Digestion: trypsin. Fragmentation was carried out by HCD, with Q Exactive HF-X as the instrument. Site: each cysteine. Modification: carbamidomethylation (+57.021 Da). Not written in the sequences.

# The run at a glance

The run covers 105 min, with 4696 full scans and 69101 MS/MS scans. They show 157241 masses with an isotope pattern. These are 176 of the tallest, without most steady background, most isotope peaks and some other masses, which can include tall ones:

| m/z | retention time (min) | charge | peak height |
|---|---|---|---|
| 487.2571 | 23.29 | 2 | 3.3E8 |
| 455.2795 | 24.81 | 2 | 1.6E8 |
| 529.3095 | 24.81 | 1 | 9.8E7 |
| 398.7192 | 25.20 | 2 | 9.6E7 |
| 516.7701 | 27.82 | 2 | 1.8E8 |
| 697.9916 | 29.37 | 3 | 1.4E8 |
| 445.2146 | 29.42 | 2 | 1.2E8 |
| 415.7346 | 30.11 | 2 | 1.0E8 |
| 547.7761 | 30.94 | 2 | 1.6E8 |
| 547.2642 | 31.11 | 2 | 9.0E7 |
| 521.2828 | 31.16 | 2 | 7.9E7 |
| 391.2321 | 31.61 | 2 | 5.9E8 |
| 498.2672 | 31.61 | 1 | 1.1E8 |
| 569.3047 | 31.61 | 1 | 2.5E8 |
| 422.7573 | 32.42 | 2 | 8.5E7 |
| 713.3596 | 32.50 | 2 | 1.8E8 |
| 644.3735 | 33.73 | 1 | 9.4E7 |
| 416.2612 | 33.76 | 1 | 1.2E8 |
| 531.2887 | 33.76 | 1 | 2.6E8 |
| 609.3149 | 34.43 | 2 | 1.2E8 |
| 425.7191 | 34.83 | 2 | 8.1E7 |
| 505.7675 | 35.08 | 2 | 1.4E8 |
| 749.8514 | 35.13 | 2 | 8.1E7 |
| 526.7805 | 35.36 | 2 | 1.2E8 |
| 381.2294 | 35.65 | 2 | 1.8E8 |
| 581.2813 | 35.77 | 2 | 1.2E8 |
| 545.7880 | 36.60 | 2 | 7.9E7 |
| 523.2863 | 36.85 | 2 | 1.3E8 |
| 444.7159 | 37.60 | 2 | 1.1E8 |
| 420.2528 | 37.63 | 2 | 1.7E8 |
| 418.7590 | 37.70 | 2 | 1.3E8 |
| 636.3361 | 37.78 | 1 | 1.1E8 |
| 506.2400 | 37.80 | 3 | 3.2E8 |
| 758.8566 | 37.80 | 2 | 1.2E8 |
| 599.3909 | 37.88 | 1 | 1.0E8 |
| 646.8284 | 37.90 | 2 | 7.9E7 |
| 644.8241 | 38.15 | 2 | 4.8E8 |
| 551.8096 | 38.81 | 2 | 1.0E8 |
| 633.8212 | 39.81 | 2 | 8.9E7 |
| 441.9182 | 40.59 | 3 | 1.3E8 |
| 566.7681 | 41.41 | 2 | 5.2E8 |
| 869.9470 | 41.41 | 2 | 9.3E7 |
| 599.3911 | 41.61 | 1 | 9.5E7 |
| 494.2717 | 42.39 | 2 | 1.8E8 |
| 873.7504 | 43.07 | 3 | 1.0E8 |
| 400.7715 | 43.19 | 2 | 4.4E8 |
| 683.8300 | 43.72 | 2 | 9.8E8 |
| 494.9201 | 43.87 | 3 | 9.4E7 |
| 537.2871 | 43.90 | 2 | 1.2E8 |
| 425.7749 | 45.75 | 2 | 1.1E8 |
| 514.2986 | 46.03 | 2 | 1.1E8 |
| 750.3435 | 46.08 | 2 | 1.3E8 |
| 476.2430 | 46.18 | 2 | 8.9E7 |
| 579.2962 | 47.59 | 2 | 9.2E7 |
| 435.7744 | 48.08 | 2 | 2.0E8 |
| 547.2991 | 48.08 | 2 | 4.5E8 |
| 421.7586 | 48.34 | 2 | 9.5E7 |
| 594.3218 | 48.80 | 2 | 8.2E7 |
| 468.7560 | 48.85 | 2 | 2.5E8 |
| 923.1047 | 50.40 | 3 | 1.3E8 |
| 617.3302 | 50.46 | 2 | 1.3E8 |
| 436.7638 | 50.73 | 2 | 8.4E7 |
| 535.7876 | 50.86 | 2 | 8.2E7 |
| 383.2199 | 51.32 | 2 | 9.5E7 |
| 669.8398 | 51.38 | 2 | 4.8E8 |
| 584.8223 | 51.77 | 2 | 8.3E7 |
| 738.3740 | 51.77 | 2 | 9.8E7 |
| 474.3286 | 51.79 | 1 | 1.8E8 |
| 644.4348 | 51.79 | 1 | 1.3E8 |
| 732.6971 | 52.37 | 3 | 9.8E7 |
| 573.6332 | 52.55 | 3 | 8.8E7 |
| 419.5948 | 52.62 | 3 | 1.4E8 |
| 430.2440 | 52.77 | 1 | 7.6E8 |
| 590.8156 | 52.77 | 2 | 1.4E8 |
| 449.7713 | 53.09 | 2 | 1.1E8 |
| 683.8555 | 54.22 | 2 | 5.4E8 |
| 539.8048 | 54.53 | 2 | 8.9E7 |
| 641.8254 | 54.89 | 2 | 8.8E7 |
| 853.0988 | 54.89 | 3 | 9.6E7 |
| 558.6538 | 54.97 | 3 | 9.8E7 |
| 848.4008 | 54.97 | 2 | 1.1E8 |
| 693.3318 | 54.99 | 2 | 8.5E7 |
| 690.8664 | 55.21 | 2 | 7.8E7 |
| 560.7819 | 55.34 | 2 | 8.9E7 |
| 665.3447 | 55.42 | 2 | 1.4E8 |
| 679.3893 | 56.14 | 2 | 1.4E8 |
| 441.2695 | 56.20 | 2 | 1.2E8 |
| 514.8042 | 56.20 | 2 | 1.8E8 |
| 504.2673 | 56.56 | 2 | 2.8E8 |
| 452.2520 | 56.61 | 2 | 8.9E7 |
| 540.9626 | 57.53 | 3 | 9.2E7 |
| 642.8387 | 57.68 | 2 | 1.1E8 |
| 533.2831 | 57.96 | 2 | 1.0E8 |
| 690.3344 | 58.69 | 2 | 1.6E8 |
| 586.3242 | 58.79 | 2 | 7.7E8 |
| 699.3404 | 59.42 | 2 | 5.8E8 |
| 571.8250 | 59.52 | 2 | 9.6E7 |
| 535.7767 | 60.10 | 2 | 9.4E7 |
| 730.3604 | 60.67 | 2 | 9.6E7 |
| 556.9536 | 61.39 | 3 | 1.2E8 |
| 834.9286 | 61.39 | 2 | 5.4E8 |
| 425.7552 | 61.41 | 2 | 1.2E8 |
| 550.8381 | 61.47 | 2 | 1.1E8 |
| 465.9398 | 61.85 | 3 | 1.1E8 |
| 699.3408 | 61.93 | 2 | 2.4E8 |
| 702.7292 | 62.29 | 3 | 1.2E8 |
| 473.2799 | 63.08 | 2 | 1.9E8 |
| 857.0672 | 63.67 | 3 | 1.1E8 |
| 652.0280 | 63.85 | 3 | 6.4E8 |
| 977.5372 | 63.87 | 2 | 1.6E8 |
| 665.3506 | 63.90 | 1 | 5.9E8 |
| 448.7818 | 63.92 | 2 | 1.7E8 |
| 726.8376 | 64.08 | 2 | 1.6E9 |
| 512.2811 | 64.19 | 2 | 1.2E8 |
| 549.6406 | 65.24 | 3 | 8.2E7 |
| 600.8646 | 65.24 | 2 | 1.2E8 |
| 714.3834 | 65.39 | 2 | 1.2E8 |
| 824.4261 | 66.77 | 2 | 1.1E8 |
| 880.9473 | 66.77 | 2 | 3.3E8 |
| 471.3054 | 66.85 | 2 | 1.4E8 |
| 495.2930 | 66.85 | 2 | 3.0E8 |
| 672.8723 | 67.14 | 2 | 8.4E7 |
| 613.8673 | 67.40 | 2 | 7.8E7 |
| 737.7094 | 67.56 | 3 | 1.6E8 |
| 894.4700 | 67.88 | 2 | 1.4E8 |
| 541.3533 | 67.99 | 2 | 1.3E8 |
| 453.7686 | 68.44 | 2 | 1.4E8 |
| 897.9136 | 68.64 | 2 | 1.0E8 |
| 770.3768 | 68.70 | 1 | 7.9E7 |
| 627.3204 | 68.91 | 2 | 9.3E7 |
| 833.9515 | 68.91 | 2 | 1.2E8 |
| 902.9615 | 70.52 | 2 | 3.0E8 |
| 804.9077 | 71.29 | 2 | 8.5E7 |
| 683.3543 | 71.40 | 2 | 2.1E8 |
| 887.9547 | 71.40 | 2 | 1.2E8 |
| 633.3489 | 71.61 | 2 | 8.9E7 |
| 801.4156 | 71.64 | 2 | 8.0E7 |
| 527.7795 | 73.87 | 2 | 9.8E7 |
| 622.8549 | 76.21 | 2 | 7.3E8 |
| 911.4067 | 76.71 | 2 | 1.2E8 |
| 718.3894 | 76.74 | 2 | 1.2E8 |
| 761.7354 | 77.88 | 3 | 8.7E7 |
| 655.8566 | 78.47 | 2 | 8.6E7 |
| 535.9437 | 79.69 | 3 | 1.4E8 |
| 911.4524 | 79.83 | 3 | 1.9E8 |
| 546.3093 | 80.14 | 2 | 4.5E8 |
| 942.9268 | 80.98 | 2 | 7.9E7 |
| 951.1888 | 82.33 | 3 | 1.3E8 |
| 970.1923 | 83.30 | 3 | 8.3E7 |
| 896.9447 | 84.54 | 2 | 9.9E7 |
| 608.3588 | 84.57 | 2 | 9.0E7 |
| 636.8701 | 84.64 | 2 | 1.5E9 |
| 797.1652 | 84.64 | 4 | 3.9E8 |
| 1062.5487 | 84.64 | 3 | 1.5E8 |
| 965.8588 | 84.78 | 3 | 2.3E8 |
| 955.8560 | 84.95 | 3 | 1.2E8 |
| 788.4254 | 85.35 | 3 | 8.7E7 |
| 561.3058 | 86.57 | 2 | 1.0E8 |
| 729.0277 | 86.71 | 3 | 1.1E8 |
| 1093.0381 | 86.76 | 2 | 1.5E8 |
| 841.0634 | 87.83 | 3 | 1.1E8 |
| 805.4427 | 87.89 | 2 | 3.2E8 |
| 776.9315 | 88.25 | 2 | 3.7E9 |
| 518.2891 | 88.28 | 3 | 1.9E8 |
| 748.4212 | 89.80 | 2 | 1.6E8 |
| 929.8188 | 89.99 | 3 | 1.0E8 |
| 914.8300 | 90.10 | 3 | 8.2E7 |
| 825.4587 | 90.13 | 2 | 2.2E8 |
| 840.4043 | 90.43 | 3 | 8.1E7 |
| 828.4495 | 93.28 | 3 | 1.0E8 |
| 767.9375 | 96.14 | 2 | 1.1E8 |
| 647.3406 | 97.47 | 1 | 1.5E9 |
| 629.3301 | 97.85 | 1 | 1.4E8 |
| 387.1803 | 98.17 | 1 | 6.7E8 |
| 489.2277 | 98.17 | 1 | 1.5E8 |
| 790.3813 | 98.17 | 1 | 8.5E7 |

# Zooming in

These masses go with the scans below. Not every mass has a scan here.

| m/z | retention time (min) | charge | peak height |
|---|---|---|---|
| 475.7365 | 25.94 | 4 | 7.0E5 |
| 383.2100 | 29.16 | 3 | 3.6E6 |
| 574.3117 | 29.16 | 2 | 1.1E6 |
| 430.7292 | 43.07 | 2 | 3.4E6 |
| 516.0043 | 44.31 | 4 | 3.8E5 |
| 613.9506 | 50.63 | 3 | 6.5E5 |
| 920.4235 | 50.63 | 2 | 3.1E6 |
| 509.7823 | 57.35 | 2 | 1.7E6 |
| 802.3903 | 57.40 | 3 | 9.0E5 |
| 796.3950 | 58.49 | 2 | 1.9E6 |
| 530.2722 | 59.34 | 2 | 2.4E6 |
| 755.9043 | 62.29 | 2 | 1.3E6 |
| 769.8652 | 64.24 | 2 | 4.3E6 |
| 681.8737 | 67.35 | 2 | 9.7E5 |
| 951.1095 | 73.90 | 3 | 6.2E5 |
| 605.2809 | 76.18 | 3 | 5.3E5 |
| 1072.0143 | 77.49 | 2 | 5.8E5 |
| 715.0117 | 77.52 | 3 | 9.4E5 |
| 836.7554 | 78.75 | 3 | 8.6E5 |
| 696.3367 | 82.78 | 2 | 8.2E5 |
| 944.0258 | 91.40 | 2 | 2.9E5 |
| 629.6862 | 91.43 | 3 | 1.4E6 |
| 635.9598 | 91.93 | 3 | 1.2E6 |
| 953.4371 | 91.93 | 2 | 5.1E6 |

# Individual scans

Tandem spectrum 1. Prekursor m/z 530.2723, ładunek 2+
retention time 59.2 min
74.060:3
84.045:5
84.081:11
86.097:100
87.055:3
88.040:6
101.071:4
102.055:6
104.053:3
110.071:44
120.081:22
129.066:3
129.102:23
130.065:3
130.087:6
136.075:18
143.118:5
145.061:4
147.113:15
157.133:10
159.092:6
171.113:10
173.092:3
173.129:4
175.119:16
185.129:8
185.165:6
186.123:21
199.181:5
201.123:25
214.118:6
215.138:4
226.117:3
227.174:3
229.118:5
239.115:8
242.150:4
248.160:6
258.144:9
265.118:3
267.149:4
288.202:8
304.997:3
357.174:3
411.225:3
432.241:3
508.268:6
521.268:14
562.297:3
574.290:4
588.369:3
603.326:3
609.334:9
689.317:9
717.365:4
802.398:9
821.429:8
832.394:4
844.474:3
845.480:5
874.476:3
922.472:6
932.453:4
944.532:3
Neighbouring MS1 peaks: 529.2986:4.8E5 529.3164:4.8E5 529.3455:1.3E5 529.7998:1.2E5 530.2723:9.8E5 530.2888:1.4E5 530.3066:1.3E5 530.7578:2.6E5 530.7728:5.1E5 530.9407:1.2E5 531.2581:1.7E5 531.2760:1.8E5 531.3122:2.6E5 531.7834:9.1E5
Fragment assignments: Imm-T (74.06), Imm-K-NH3 (84.08), Imm-L/I (86.10), Imm-D (88.04), y1-H2O (129.10), y1-NH3 (130.09), Imm-Y (136.08), b2 (145.06), y1 (147.11), y2 (248.16), b3 (258.14), y3 (411.23), p-H2O^2 (521.27), y4 (574.29), y5 (689.32), y6 (802.40)
Ranking:
1. SGLLDYYTK (0.98)

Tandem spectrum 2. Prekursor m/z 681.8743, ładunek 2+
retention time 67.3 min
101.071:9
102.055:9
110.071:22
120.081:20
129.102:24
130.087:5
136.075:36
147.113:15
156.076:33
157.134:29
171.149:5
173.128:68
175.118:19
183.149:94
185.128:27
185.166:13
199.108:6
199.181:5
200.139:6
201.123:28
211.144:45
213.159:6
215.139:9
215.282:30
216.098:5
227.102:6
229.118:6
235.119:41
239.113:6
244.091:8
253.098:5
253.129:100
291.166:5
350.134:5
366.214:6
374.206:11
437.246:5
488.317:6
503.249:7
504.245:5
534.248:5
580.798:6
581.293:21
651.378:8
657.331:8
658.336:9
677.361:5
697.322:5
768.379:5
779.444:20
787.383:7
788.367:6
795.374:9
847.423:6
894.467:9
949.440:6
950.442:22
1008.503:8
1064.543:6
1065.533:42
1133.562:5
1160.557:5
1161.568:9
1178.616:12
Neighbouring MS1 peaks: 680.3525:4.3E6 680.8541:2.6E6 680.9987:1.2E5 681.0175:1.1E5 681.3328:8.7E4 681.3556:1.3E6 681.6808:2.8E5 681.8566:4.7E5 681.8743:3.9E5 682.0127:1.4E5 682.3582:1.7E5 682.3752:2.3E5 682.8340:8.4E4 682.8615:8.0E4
Fragment assignments: Imm-Y (136.08), a2 (157.13), y1 (175.12), b2 (185.13), internal DGA (244.09), y4 (488.32), y11-H2O^2 (580.80), y11-NH3^2 (581.29), y5 (651.38), y7 (779.44), y8 (894.47), y9 (1008.50), y10 (1065.53), y11-NH3 (1161.57), y11 (1178.62)
Ranking:
1. AIIGNDGAYSLIR (0.99)

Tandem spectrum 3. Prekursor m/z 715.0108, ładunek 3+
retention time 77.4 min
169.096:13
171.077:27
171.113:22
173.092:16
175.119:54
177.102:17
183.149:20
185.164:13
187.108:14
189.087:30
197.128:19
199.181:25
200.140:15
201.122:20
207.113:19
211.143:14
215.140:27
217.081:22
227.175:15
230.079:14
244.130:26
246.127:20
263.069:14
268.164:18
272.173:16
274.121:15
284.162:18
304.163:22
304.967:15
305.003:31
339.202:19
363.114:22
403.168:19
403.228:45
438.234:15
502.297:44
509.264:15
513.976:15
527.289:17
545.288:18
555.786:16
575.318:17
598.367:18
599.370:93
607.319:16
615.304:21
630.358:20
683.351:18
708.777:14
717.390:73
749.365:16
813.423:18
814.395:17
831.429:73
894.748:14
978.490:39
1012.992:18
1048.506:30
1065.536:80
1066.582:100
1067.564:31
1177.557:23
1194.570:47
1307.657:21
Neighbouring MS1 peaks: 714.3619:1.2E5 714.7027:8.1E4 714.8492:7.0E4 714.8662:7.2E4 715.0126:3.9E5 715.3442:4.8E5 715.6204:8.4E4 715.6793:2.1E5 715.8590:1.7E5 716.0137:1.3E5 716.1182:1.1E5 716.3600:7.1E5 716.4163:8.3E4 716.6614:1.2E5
Fragment assignments: b2-H2O (171.08), internal TA (173.09), y1 (175.12), b2 (189.09), internal TL-H2O (197.13), internal TL (215.14), internal ES (217.08), internal TAA (244.13), internal CL-CO (246.13), internal CL (274.12), b3-H2O (284.16), y2 (304.16), internal AMC (363.11), y3 (403.23), y4 (502.30), b6-H2O (527.29), b6 (545.29), y5 (630.36), y6 (717.39), y7-H2O (813.42), y7-NH3 (814.40), y7 (831.43), y8 (978.49), y9-NH3 (1048.51), y9 (1065.54), y10-NH3 (1177.56), y10 (1194.57), y11 (1307.66)
Ranking:
1. STLTAAMCLESFNSQVVER (0.99)

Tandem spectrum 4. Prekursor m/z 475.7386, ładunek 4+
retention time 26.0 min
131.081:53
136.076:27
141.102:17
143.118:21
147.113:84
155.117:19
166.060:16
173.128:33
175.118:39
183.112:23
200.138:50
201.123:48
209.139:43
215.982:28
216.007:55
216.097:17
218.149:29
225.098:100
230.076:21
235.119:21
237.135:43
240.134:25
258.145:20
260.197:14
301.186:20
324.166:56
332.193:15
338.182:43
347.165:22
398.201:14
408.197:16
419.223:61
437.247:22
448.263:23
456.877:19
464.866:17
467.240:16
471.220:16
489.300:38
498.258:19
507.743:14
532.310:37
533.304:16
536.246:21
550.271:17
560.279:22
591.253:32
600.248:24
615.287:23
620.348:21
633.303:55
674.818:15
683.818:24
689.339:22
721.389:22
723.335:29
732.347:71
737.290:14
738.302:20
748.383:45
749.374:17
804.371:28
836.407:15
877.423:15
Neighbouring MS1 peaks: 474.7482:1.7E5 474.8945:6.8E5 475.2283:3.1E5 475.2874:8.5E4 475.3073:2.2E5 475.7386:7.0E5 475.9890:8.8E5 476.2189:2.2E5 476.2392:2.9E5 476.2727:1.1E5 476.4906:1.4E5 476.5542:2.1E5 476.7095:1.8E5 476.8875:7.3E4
Fragment assignments: y1 (147.11), a2 (173.13), b2-H2O (183.11), b2 (201.12), internal SAG (216.10), y2-NH3 (258.15), internal SHV (324.17), y3 (332.19), b3 (338.18), y4 (419.22), b4 (437.25), b13^3 (456.88), y9^2 (507.74), y5 (532.31), y12^2 (615.29), y13-H2O^2 (674.82), y13^2 (683.82), y14-H2O^2 (723.34), y14^2 (732.35), y7 (748.38), b16-H2O^2 (804.37), y8 (877.42)
Ranking:
1. LSHVPHSAGHESELSGQK (0.99)

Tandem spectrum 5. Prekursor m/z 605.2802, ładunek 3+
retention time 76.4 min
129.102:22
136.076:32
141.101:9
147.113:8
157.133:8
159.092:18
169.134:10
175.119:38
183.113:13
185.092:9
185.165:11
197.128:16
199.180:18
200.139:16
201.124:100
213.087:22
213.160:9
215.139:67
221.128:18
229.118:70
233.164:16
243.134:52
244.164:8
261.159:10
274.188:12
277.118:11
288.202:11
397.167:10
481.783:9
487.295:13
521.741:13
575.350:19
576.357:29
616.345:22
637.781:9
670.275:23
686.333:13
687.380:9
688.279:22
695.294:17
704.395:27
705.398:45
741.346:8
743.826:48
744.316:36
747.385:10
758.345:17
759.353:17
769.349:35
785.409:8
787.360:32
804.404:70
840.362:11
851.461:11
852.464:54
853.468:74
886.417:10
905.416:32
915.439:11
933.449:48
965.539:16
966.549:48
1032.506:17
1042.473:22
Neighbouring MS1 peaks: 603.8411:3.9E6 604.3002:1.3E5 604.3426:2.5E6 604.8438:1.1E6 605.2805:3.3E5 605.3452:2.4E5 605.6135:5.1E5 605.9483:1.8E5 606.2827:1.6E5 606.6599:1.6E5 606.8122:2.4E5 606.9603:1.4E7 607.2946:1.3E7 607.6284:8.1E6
Fragment assignments: Imm-Y (136.08), y1 (175.12), a2 (201.12), b2 (229.12), y7^2 (521.74), y9^2 (637.78), y10^2 (695.29), y11^2 (743.83), y5 (758.35), y6 (905.42), y7 (1042.47)
Ranking:
1. DLVPDMTHFYEQYR (0.99)

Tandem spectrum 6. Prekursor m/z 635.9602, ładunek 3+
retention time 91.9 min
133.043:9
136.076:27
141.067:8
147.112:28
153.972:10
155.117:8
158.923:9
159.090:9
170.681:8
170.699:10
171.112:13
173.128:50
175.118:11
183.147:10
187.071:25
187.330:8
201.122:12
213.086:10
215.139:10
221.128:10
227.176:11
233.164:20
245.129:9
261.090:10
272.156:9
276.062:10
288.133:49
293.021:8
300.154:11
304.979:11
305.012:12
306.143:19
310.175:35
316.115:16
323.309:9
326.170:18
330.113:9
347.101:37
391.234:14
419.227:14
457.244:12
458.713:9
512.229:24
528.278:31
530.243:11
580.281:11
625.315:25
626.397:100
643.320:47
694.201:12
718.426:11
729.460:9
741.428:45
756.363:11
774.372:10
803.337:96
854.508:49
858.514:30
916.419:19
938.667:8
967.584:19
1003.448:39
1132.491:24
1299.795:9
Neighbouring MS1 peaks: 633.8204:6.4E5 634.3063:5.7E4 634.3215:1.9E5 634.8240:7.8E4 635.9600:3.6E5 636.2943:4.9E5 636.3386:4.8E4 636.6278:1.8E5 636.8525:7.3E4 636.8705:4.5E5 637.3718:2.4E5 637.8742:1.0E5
Fragment assignments: Imm-C(cam) (133.04), Imm-Y (136.08), y1 (147.11), b2 (171.11), a3 (272.16), b3 (300.15), y2 (310.18), internal GEE (316.12), internal CN(+0.98)A (347.10), y3 (457.24), y7^2 (458.71), b5-H2O (512.23), y4 (528.28), b5 (530.24), b6-H2O (625.32), b6 (643.32), b7-H2O (756.36), b7 (774.37), y6 (803.34), y7 (916.42), y8 (1003.45), y9 (1132.49)
Ranking:
1. LGEETLMESLCN(+0.98)AFYK (0.99)

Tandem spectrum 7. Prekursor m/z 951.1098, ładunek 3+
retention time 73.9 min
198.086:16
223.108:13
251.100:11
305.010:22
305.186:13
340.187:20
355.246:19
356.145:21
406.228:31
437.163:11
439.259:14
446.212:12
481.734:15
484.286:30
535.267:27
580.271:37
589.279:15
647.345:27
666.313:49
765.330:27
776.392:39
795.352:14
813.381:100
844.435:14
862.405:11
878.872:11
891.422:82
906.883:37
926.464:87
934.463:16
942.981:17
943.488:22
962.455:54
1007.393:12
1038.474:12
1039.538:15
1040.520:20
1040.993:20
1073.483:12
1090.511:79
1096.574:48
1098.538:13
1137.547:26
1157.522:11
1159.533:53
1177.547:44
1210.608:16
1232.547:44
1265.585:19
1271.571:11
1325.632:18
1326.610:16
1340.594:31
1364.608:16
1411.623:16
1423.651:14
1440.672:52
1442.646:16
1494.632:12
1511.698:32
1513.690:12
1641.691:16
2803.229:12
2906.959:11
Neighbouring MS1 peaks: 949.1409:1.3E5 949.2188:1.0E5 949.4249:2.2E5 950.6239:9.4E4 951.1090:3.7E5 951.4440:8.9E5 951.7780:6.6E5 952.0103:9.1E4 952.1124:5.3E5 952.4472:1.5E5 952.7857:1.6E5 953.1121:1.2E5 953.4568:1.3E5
Fragment assignments: internal SY-CO (223.11), internal SY (251.10), y3 (305.19), b3 (355.25), y4 (406.23), internal SYAD (437.16), b7^2 (446.21), b8^2 (481.73), b4 (484.29), y5 (535.27), b10-H2O^2 (580.27), b10^2 (589.28), b5 (647.35), y6 (666.31), b6 (776.39), y7 (813.38), b7 (891.42), b16^2 (906.88), y8 (926.46), a8 (934.46), b8 (962.46), y19^2 (1038.47), y9 (1039.54), b9-NH3 (1073.48), b9 (1090.51), y10 (1096.57), b10-H2O (1159.53), b10 (1177.55), y11 (1210.61), y12 (1325.63), b11 (1340.59), b12 (1411.62), y13-NH3 (1423.65), y13 (1440.67), y14 (1511.70), b14 (1641.69)
Ranking:
1. RVVEYEDAQSYADDNGLLFMETSAK (0.99)

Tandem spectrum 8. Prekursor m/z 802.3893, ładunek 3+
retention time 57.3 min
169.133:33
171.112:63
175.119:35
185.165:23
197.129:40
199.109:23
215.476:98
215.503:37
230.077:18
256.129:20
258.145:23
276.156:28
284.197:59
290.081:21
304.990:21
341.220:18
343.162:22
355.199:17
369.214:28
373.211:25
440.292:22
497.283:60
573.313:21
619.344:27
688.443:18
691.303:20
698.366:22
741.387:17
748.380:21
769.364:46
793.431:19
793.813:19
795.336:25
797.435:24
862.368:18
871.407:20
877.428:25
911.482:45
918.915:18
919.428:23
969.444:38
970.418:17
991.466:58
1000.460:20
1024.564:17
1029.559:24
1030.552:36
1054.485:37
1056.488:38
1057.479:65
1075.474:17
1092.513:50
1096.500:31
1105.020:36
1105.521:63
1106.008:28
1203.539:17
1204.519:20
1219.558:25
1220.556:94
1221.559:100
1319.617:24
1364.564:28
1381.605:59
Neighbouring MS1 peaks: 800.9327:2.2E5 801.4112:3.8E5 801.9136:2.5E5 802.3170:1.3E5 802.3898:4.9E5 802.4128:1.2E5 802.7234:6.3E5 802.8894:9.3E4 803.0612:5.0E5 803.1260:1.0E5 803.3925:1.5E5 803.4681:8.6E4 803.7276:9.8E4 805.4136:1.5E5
Fragment assignments: a2 (169.13), internal GL (171.11), b2 (197.13), internal PT (199.11), internal DN (230.08), internal PTG (256.13), y2-H2O (258.15), y2 (276.16), internal CE (290.08), internal IDN (343.16), b4 (355.20), internal PTGL (369.21), internal TGLT (373.21), y5 (619.34), y11^2 (691.30), y6 (748.38), y20^3 (769.36), b8 (797.44), y14^2 (862.37), y7 (877.43), b9 (911.48), y15^2 (918.92), y16^2 (969.44), y8 (991.47), b10 (1024.56), y18^2 (1054.49), b19-H2O^2 (1056.49), y9-NH3 (1075.47), y9 (1092.51), y19-NH3^2 (1096.50), y19^2 (1105.02), y19^2 iso1 (1105.52), y10-H2O (1203.54), y10-NH3 (1204.52), y10 (1221.56), y11-NH3 (1364.56), y11 (1381.61)
Ranking:
1. VPTGLTIDNLCETNEENTKEK (0.99)

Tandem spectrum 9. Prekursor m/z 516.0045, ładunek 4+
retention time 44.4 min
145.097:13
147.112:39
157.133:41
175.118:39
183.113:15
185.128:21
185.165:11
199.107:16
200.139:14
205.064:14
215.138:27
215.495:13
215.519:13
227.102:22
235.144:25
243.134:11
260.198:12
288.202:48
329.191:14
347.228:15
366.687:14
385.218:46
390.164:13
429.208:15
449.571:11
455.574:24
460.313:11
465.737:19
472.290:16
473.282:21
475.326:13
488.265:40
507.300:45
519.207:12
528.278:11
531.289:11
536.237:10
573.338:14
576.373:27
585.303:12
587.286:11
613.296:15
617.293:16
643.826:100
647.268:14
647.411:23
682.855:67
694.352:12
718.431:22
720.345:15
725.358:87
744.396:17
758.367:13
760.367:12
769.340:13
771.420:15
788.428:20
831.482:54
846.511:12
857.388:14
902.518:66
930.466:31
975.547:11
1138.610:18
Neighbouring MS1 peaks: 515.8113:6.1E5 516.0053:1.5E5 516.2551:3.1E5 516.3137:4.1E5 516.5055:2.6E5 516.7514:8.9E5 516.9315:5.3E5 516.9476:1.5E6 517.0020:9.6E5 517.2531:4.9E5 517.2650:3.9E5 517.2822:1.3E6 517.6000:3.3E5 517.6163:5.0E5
Fragment assignments: no assignments
Ranking: not identified

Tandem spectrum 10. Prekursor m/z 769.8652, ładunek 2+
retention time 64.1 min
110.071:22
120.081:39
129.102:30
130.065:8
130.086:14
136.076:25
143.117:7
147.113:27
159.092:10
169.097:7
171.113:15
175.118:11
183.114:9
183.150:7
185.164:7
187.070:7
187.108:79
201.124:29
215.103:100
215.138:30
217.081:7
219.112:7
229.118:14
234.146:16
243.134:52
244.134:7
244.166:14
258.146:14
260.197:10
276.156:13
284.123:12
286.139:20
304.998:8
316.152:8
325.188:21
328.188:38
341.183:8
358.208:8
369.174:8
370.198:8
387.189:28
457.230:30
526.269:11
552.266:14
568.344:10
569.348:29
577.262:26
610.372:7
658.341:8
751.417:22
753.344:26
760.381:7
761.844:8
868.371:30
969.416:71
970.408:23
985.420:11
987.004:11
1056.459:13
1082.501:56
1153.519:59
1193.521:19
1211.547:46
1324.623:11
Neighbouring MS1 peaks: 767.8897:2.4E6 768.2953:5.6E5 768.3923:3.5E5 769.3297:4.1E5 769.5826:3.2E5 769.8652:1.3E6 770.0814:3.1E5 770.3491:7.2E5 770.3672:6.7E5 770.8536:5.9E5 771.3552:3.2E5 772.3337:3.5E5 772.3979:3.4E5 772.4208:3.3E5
Fragment assignments: Imm-F (120.08), y1-H2O (129.10), y1-NH3 (130.09), y1 (147.11), a2 (187.11), b2 (215.10), internal LT (215.14), internal TD (217.08), internal IE (243.13), y2-H2O (258.15), y2 (276.16), b3 (328.19), y3-H2O (387.19), b4 (457.23), y4 (552.27), y6 (753.34), y7 (868.37), y8 (969.42), y9 (1082.50), y10 (1211.55), y11 (1324.62)
Ranking:
1. DVIELTDSNFEEK (0.99)

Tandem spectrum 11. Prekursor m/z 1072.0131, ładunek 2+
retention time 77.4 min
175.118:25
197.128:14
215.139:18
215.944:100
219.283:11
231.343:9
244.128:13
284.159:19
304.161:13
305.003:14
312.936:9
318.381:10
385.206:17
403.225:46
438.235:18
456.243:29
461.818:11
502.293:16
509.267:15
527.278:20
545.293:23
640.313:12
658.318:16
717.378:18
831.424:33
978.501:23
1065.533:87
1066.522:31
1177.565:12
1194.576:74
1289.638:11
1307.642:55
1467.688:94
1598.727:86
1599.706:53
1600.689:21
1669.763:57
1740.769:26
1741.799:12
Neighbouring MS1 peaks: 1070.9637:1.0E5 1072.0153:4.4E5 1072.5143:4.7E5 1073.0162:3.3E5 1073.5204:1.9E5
The same neutral mass as scan 3, at another charge and at about the same time. The peaks in common include that scan's y2, y4, y6, y7, y8, y9, y10 and y11.
Fragment assignments: y1 (175.12), internal TL-H2O (197.13), internal TL (215.14), internal TAA (244.13), b3-H2O (284.16), y2 (304.16), b4-H2O (385.21), b4 (403.23), b5-H2O (456.24), y4 (502.29), b6-H2O (527.28), b6 (545.29), b7-H2O (658.32), y6 (717.38), y7 (831.42), y8 (978.50), y9 (1065.53), y10-NH3 (1177.57), y10 (1194.58), y11-H2O (1289.64), y11 (1307.64), y12 (1467.69), y13 (1598.73), y14 (1669.76), b16 (1740.77)
Ranking:
1. STLTAAMCLESFNSQVVER (0.99)

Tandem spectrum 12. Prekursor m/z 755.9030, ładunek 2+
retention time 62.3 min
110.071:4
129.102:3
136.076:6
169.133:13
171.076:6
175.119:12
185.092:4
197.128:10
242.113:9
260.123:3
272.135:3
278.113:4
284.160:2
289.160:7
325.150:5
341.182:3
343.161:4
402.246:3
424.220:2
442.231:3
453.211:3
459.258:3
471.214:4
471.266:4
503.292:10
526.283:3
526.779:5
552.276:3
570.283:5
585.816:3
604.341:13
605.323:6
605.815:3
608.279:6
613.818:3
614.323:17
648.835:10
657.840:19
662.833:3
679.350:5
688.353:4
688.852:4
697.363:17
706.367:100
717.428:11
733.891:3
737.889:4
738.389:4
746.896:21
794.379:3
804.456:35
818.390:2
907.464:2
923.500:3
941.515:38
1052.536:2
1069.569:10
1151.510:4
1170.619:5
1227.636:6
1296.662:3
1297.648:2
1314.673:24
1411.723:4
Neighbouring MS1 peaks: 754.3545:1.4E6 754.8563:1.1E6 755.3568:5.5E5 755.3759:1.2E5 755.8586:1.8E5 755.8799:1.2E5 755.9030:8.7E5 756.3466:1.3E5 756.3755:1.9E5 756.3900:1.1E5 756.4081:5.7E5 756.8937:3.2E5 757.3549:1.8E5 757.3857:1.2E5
Fragment assignments: Imm-H (110.07), a2 (169.13), y1 (175.12), internal PS (185.09), b2 (197.13), internal PSG (242.11), y2-NH3 (272.14), b3 (284.16), y2 (289.16), b4 (341.18), y3 (402.25), y4 (503.29), y10^2 (585.82), y5 (604.34), y11-H2O^2 (605.32), y11-NH3^2 (605.82), y11^2 (614.32), y12-H2O^2 (648.84), y12^2 (657.84), y13-H2O^2 (697.36), y13^2 (706.37), p-H2O^2 (746.90), b9 (907.46), y10 (1170.62), y11 (1227.64), y12-H2O (1296.66), y12-NH3 (1297.65), y12 (1314.67), y13 (1411.72)
Ranking:
1. VPSGSRHSVTTLNR (0.90)

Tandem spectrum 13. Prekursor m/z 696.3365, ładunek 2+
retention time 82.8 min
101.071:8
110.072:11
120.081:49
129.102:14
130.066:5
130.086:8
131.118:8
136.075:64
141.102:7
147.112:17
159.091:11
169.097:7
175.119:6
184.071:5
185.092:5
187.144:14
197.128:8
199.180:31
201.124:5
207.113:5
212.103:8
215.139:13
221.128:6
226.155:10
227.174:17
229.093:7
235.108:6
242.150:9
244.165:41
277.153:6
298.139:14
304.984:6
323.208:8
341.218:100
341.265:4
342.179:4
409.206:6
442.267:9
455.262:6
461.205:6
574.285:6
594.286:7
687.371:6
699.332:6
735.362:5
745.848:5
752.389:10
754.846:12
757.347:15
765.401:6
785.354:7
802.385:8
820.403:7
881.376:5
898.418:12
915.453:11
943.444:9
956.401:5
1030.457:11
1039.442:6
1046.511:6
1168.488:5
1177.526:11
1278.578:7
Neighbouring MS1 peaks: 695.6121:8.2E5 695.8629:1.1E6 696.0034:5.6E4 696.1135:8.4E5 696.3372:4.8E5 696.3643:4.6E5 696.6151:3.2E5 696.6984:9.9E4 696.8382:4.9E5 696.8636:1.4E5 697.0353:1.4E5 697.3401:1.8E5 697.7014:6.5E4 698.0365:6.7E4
Fragment assignments: Imm-F (120.08), y1-H2O (129.10), y1-NH3 (130.09), Imm-Y (136.08), y1 (147.11), Imm-W (159.09), a2 (187.14), b2-H2O (197.13), b2 (215.14), y3 (409.21), y5 (594.29), y6 (757.35), y8 (1030.46), y9 (1177.53), y10 (1278.58)
Ranking:
1. ITFSWYNAFDK (0.99)

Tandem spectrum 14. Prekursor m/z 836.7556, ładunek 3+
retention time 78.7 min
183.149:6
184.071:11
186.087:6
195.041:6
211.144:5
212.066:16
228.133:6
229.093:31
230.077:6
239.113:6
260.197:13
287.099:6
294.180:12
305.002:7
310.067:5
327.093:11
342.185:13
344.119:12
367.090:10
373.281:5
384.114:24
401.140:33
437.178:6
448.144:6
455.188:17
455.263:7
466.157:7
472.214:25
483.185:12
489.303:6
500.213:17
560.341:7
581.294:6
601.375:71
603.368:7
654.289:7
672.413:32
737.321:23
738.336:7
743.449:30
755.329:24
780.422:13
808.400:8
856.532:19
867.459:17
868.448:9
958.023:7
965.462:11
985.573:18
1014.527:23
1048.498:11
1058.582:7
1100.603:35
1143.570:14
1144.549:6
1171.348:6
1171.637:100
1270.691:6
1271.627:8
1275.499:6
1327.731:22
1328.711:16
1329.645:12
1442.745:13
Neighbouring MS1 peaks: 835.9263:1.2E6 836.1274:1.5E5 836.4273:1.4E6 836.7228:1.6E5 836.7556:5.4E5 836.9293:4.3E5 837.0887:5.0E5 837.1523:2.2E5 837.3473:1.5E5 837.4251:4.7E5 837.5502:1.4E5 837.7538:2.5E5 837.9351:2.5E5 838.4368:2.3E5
Fragment assignments: b2 (239.11), y2 (260.20), y4 (489.30), y5 (560.34), b11-H2O^2 (581.29), b6 (654.29), b7-H2O (737.32), b7 (755.33), y7 (780.42), y8 (867.46), y16-NH3^2 (868.45), b9 (965.46), y9 (1014.53), b10-H2O (1048.50), y10 (1143.57), y11 (1271.63)
Ranking:
1. THTQDATPLTLGQEFSGYATQLK picked at isotope +1 (0.98)

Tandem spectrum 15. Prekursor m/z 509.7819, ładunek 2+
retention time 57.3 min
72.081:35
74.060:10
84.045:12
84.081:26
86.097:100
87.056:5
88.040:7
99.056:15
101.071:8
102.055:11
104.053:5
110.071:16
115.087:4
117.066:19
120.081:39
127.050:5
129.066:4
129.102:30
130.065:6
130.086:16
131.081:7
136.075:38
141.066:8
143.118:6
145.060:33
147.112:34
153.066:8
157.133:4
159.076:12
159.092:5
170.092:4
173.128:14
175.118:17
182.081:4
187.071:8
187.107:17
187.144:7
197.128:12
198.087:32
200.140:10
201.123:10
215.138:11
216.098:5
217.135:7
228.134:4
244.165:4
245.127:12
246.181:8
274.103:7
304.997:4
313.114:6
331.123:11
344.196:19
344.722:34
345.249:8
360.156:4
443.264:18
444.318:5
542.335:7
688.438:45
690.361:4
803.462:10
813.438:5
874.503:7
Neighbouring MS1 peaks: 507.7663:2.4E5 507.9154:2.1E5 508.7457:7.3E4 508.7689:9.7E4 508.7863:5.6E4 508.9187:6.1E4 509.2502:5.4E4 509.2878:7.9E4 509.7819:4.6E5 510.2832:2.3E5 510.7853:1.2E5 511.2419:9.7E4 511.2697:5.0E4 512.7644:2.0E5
Fragment assignments: Imm-V (72.08), Imm-K-NH3 (84.08), Imm-D (88.04), a2 (117.07), Imm-F (120.08), b2-H2O (127.05), y1-H2O (129.10), y1-NH3 (130.09), b2 (145.06), y1 (147.11), b3-H2O (198.09), b3 (216.10), y2 (246.18), internal SAD (274.10), b4-H2O (313.11), b4 (331.12), internal PFV (344.20), y6^2 (344.72), y3 (345.25), internal DPF (360.16), internal PFVV (443.26), y4 (444.32), internal PFVVV (542.34), y6 (688.44), y7 (803.46), y8 (874.50)
Ranking:
1. GSADPFVVVK (0.99)

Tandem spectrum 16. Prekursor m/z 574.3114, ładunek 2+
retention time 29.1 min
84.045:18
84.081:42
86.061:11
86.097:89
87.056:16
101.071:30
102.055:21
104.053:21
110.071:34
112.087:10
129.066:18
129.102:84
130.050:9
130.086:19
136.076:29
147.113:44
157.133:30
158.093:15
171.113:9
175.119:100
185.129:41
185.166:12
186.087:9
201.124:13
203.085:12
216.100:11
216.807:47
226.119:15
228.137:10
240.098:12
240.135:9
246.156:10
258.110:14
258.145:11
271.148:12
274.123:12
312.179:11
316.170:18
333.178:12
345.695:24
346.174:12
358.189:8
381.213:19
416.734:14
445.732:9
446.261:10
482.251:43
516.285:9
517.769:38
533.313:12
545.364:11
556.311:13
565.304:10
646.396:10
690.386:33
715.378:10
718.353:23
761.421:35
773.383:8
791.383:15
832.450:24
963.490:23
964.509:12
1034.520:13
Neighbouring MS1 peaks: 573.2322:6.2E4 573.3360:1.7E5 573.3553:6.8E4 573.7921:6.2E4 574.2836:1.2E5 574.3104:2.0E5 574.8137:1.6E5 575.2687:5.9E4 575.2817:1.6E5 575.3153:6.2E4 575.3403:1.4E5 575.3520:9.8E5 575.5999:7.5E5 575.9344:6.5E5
Fragment assignments: Imm-Q-NH3 (84.05), Imm-L/I (86.10), Imm-Q (101.07), Imm-M (104.05), Imm-H (110.07), Imm-R-NH3 (112.09), a2 (157.13), y1-NH3 (158.09), y1 (175.12), b2 (185.13), internal AM (203.09), internal AMA (274.12), y2 (312.18), b3 (316.17), y5^2 (345.70), y6^2 (381.21), y7^2 (416.73), y8^2 (482.25), y9^2 (517.77), p-H2O^2 (565.30), y5 (690.39), y6 (761.42), y7 (832.45), y8 (963.49), y9 (1034.52)
Ranking:
1. IAMAAHQLHR (0.99)

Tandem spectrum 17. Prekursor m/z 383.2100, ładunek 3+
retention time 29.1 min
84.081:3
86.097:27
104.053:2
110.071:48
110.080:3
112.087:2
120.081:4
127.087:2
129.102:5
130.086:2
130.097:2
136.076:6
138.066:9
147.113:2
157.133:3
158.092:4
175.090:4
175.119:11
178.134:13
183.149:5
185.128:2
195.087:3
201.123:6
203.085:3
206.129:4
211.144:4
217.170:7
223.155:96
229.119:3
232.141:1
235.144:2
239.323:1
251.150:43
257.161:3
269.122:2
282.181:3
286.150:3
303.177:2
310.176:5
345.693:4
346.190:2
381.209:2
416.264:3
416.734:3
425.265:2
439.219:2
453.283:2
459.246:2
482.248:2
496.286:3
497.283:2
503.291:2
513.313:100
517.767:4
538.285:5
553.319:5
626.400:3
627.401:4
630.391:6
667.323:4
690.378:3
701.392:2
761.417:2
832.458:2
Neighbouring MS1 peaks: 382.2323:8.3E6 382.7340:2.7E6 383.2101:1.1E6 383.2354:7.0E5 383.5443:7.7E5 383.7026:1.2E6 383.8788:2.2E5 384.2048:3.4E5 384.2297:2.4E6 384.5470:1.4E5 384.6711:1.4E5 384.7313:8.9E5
The same neutral mass as scan 16, in a different charge state and at about the same time. The peaks in common include scan 16's y5, y5^2, y6, y6^2, y7, y7^2, y8^2 and y9^2.
Fragment assignments: Imm-L/I (86.10), Imm-M (104.05), Imm-H (110.07), Imm-R-NH3 (112.09), a2 (157.13), y1-NH3 (158.09), y1 (175.12), b2 (185.13), y5^2 (345.69), y6^2 (381.21), y7^2 (416.73), y3 (425.27), y8^2 (482.25), y9^2 (517.77), y4 (553.32), y5 (690.38), y6 (761.42), y7 (832.46)
Ranking:
1. IAMAAHQLHR (0.99)

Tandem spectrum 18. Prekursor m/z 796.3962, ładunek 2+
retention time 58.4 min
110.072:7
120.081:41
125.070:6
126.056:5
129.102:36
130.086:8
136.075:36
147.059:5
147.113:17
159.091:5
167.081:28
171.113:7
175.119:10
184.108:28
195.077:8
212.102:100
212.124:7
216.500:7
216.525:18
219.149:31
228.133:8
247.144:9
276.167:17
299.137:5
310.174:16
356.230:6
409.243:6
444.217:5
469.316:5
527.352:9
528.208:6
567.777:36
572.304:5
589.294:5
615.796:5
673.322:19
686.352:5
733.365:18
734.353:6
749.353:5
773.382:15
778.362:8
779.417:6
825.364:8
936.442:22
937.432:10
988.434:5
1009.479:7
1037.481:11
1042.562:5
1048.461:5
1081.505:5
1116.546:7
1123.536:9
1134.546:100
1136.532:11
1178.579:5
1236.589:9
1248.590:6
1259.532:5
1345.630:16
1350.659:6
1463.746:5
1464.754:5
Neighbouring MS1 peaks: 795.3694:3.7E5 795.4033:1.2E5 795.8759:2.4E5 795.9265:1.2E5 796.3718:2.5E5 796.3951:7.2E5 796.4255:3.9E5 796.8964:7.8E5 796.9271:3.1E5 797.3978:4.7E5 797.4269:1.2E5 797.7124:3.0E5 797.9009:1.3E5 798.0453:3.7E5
Fragment assignments: Imm-F (120.08), y1-H2O (129.10), y1-NH3 (130.09), Imm-Y (136.08), y1 (147.11), internal PN-CO (184.11), internal PN (212.10), a2 (219.15), b2 (247.14), y2 (310.17), y3 (409.24), internal YSNY (528.21), y9^2 (567.78), y4 (572.30), y10-H2O^2 (615.80), y11^2 (673.32), y5 (686.35), y6 (773.38), y7 (936.44), y8 (1037.48), y9-H2O (1116.55), y9 (1134.55), y10 (1248.59), y11 (1345.63)
Ranking:
1. FVPNPTYSNYVYK (0.99)

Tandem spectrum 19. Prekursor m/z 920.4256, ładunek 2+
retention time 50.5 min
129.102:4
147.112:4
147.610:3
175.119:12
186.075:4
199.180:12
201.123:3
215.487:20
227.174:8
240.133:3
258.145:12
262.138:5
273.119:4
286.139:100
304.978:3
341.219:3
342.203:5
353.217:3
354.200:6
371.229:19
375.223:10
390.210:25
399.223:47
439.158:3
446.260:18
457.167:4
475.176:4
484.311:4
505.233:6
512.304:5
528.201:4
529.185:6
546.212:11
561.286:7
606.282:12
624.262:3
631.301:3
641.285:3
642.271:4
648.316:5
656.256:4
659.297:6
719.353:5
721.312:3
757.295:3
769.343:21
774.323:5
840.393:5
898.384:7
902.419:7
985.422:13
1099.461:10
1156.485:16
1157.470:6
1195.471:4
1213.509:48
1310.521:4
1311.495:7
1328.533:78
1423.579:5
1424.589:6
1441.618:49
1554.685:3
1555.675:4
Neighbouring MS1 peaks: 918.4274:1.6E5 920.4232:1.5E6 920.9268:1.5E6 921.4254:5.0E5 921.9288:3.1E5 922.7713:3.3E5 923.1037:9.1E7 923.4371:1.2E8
Fragment assignments: y1 (175.12), internal II-CO (199.18), internal II (227.17), a3 (258.15), b3 (286.14), internal DII (342.20), a4 (371.23), y3 (390.21), b4 (399.22), a5 (484.31), y4 (505.23), b5 (512.30), y5 (606.28), y12-NH3^2 (656.26), y13^2 (721.31), y6 (769.34), y7 (898.38), y8 (985.42), y9 (1099.46), y10 (1156.49), y11 (1213.51), y12-H2O (1310.52), y12-NH3 (1311.50), y12 (1328.53), y13-NH3 (1424.59), y13 (1441.62), y14 (1554.69)
Ranking:
1. GDIIIDGGNSEYTDSQR (0.99)

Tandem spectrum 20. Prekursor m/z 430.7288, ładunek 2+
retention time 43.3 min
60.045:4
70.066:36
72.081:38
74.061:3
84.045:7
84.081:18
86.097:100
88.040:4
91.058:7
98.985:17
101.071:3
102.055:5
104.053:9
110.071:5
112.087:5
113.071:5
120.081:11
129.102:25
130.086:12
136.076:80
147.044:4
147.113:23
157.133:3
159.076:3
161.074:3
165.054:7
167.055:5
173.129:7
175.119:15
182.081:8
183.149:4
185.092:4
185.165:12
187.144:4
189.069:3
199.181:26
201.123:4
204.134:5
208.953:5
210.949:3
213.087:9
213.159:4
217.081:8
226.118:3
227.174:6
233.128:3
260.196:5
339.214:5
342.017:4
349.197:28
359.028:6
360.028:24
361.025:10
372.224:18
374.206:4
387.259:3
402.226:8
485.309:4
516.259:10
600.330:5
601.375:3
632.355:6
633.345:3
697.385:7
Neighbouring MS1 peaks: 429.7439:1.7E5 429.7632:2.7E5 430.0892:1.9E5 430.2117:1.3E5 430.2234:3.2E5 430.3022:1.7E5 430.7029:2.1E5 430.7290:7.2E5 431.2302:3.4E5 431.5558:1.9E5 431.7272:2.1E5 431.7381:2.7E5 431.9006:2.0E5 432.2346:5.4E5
Fragment assignments: Imm-P (70.07), Imm-K-NH3 (84.08), Imm-L/I (86.10), Imm-D (88.04), y1-H2O (129.10), y1-NH3 (130.09), Imm-Y (136.08), y1 (147.11), internal PD-CO (185.09), y2-NH3 (201.12), internal PD (213.09), internal PGA (226.12), a2 (233.13), y7^2 (349.20), y4 (372.22), y5 (485.31), y6 (600.33), y7 (697.39)
Ranking:
1. YPDIPGAK (0.98)

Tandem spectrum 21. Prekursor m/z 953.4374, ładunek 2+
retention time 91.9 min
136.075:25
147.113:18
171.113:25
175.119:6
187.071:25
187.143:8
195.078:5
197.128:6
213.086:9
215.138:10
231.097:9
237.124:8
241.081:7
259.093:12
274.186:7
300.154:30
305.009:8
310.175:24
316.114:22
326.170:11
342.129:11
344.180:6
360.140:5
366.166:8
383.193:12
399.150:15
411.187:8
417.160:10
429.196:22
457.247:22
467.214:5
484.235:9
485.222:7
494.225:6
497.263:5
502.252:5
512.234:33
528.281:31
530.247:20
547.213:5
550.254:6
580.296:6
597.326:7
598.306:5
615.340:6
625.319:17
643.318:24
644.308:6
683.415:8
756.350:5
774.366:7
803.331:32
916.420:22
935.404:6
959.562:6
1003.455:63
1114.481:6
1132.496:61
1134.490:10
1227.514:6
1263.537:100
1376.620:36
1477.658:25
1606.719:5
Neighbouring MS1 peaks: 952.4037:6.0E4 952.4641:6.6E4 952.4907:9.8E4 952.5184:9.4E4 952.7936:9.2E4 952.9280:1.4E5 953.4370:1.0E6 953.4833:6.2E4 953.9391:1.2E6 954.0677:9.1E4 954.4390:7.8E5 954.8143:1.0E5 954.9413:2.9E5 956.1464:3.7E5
The same neutral mass as scan 6, at another charge and at about the same time. Recurring here: scan 6's y1, y2, y3, y4, y6, y7, y8 and y9.
Fragment assignments: Imm-Y (136.08), y1 (147.11), b2 (171.11), internal GE (187.07), internal TL-CO (187.14), internal TL-H2O (197.13), internal ET-H2O (213.09), internal TL (215.14), internal ET (231.10), internal EE-H2O (241.08), internal EE (259.09), b3 (300.15), y2 (310.18), internal GEE (316.11), internal ETL-H2O (326.17), internal EET-H2O (342.13), internal ETL (344.18), internal EET (360.14), b4-H2O (411.19), internal GEET (417.16), b4 (429.20), y3 (457.25), a5 (502.25), b5-H2O (512.23), y4 (528.28), b5 (530.25), b6-H2O (625.32), b7-H2O (756.35), b7 (774.37), y6 (803.33), y7 (916.42), y8 (1003.46), y9-H2O (1114.48), y9 (1132.50), y11 (1376.62), y12 (1477.66), y13 (1606.72)
Ranking:
1. LGEETLMESLCN(+0.98)AFYK (0.99)

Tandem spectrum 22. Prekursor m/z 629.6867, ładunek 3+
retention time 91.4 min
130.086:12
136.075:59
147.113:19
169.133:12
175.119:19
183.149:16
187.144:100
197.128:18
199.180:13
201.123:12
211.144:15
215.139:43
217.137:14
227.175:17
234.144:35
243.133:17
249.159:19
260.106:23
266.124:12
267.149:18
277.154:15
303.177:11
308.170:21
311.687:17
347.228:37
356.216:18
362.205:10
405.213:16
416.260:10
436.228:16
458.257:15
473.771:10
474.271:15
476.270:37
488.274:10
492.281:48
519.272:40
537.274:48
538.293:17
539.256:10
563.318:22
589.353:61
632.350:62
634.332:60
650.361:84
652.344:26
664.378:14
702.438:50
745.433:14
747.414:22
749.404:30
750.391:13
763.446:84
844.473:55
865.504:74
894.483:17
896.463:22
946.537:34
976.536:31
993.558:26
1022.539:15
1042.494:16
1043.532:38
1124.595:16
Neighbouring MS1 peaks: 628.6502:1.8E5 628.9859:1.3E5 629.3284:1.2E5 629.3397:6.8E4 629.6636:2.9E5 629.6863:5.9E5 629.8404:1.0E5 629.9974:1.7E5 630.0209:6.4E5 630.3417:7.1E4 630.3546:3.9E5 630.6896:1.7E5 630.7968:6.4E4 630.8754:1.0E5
Fragment assignments: y1-NH3 (130.09), Imm-Y (136.08), y1 (147.11), internal TI-CO (187.14), internal TI-H2O (197.13), internal II-CO (199.18), internal LS (201.12), internal TI (215.14), internal II (227.18), y2 (234.14), internal LE (243.13), internal YL-CO (249.16), internal MQ (260.11), internal HQ (266.12), internal YL (277.15), b3 (308.17), y3 (347.23), internal LLE (356.22), internal QYL (405.21), b4 (436.23), y4-H2O (458.26), y4 (476.27), y8-H2O^2 (488.27), b5 (537.27), y5 (589.35), b6-H2O (632.35), b6 (650.36), y6 (702.44), b7-H2O (745.43), b7 (763.45), y7 (865.50), b8 (894.48), y8-NH3 (976.54), y8 (993.56), b9 (1022.54), y9 (1124.60)
Ranking:
1. VAHQTIIMQYLLELSK (0.99)

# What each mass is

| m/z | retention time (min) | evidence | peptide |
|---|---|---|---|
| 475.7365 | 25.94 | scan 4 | LSHVPHSAGHESELSGQK |
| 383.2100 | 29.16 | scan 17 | IAMAAHQLHR |
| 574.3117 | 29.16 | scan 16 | IAMAAHQLHR |
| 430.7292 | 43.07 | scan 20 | YPDIPGAK |
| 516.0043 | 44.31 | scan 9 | no label |
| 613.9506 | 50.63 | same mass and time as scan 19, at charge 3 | GDIIIDGGNSEYTDSQR |
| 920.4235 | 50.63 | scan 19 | GDIIIDGGNSEYTDSQR |
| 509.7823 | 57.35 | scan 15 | GSADPFVVVK |
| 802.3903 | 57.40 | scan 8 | VPTGLTIDNLCETNEENTKEK |
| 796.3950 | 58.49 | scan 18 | FVPNPTYSNYVYK |
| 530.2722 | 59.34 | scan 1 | SGLLDYYTK |
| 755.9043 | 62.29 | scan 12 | VPSGSRHSVTTLNR |
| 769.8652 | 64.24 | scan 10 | DVIELTDSNFEEK |
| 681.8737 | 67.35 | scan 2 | AIIGNDGAYSLIR |
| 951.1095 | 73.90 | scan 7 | RVVEYEDAQSYADDNGLLFMETSAK |
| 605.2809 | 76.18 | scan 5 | DLVPDMTHFYEQYR |
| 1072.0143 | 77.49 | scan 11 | STLTAAMCLESFNSQVVER |
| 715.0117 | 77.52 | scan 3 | STLTAAMCLESFNSQVVER |
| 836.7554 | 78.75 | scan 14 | THTQDATPLTLGQEFSGYATQLK picked at isotope +1 |
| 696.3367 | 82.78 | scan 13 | ITFSWYNAFDK |
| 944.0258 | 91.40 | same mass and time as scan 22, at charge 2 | VAHQTIIMQYLLELSK |
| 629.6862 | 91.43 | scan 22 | VAHQTIIMQYLLELSK |
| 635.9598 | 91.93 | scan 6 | LGEETLMESLCN(+0.98)AFYK |
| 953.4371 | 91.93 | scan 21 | LGEETLMESLCN(+0.98)AFYK |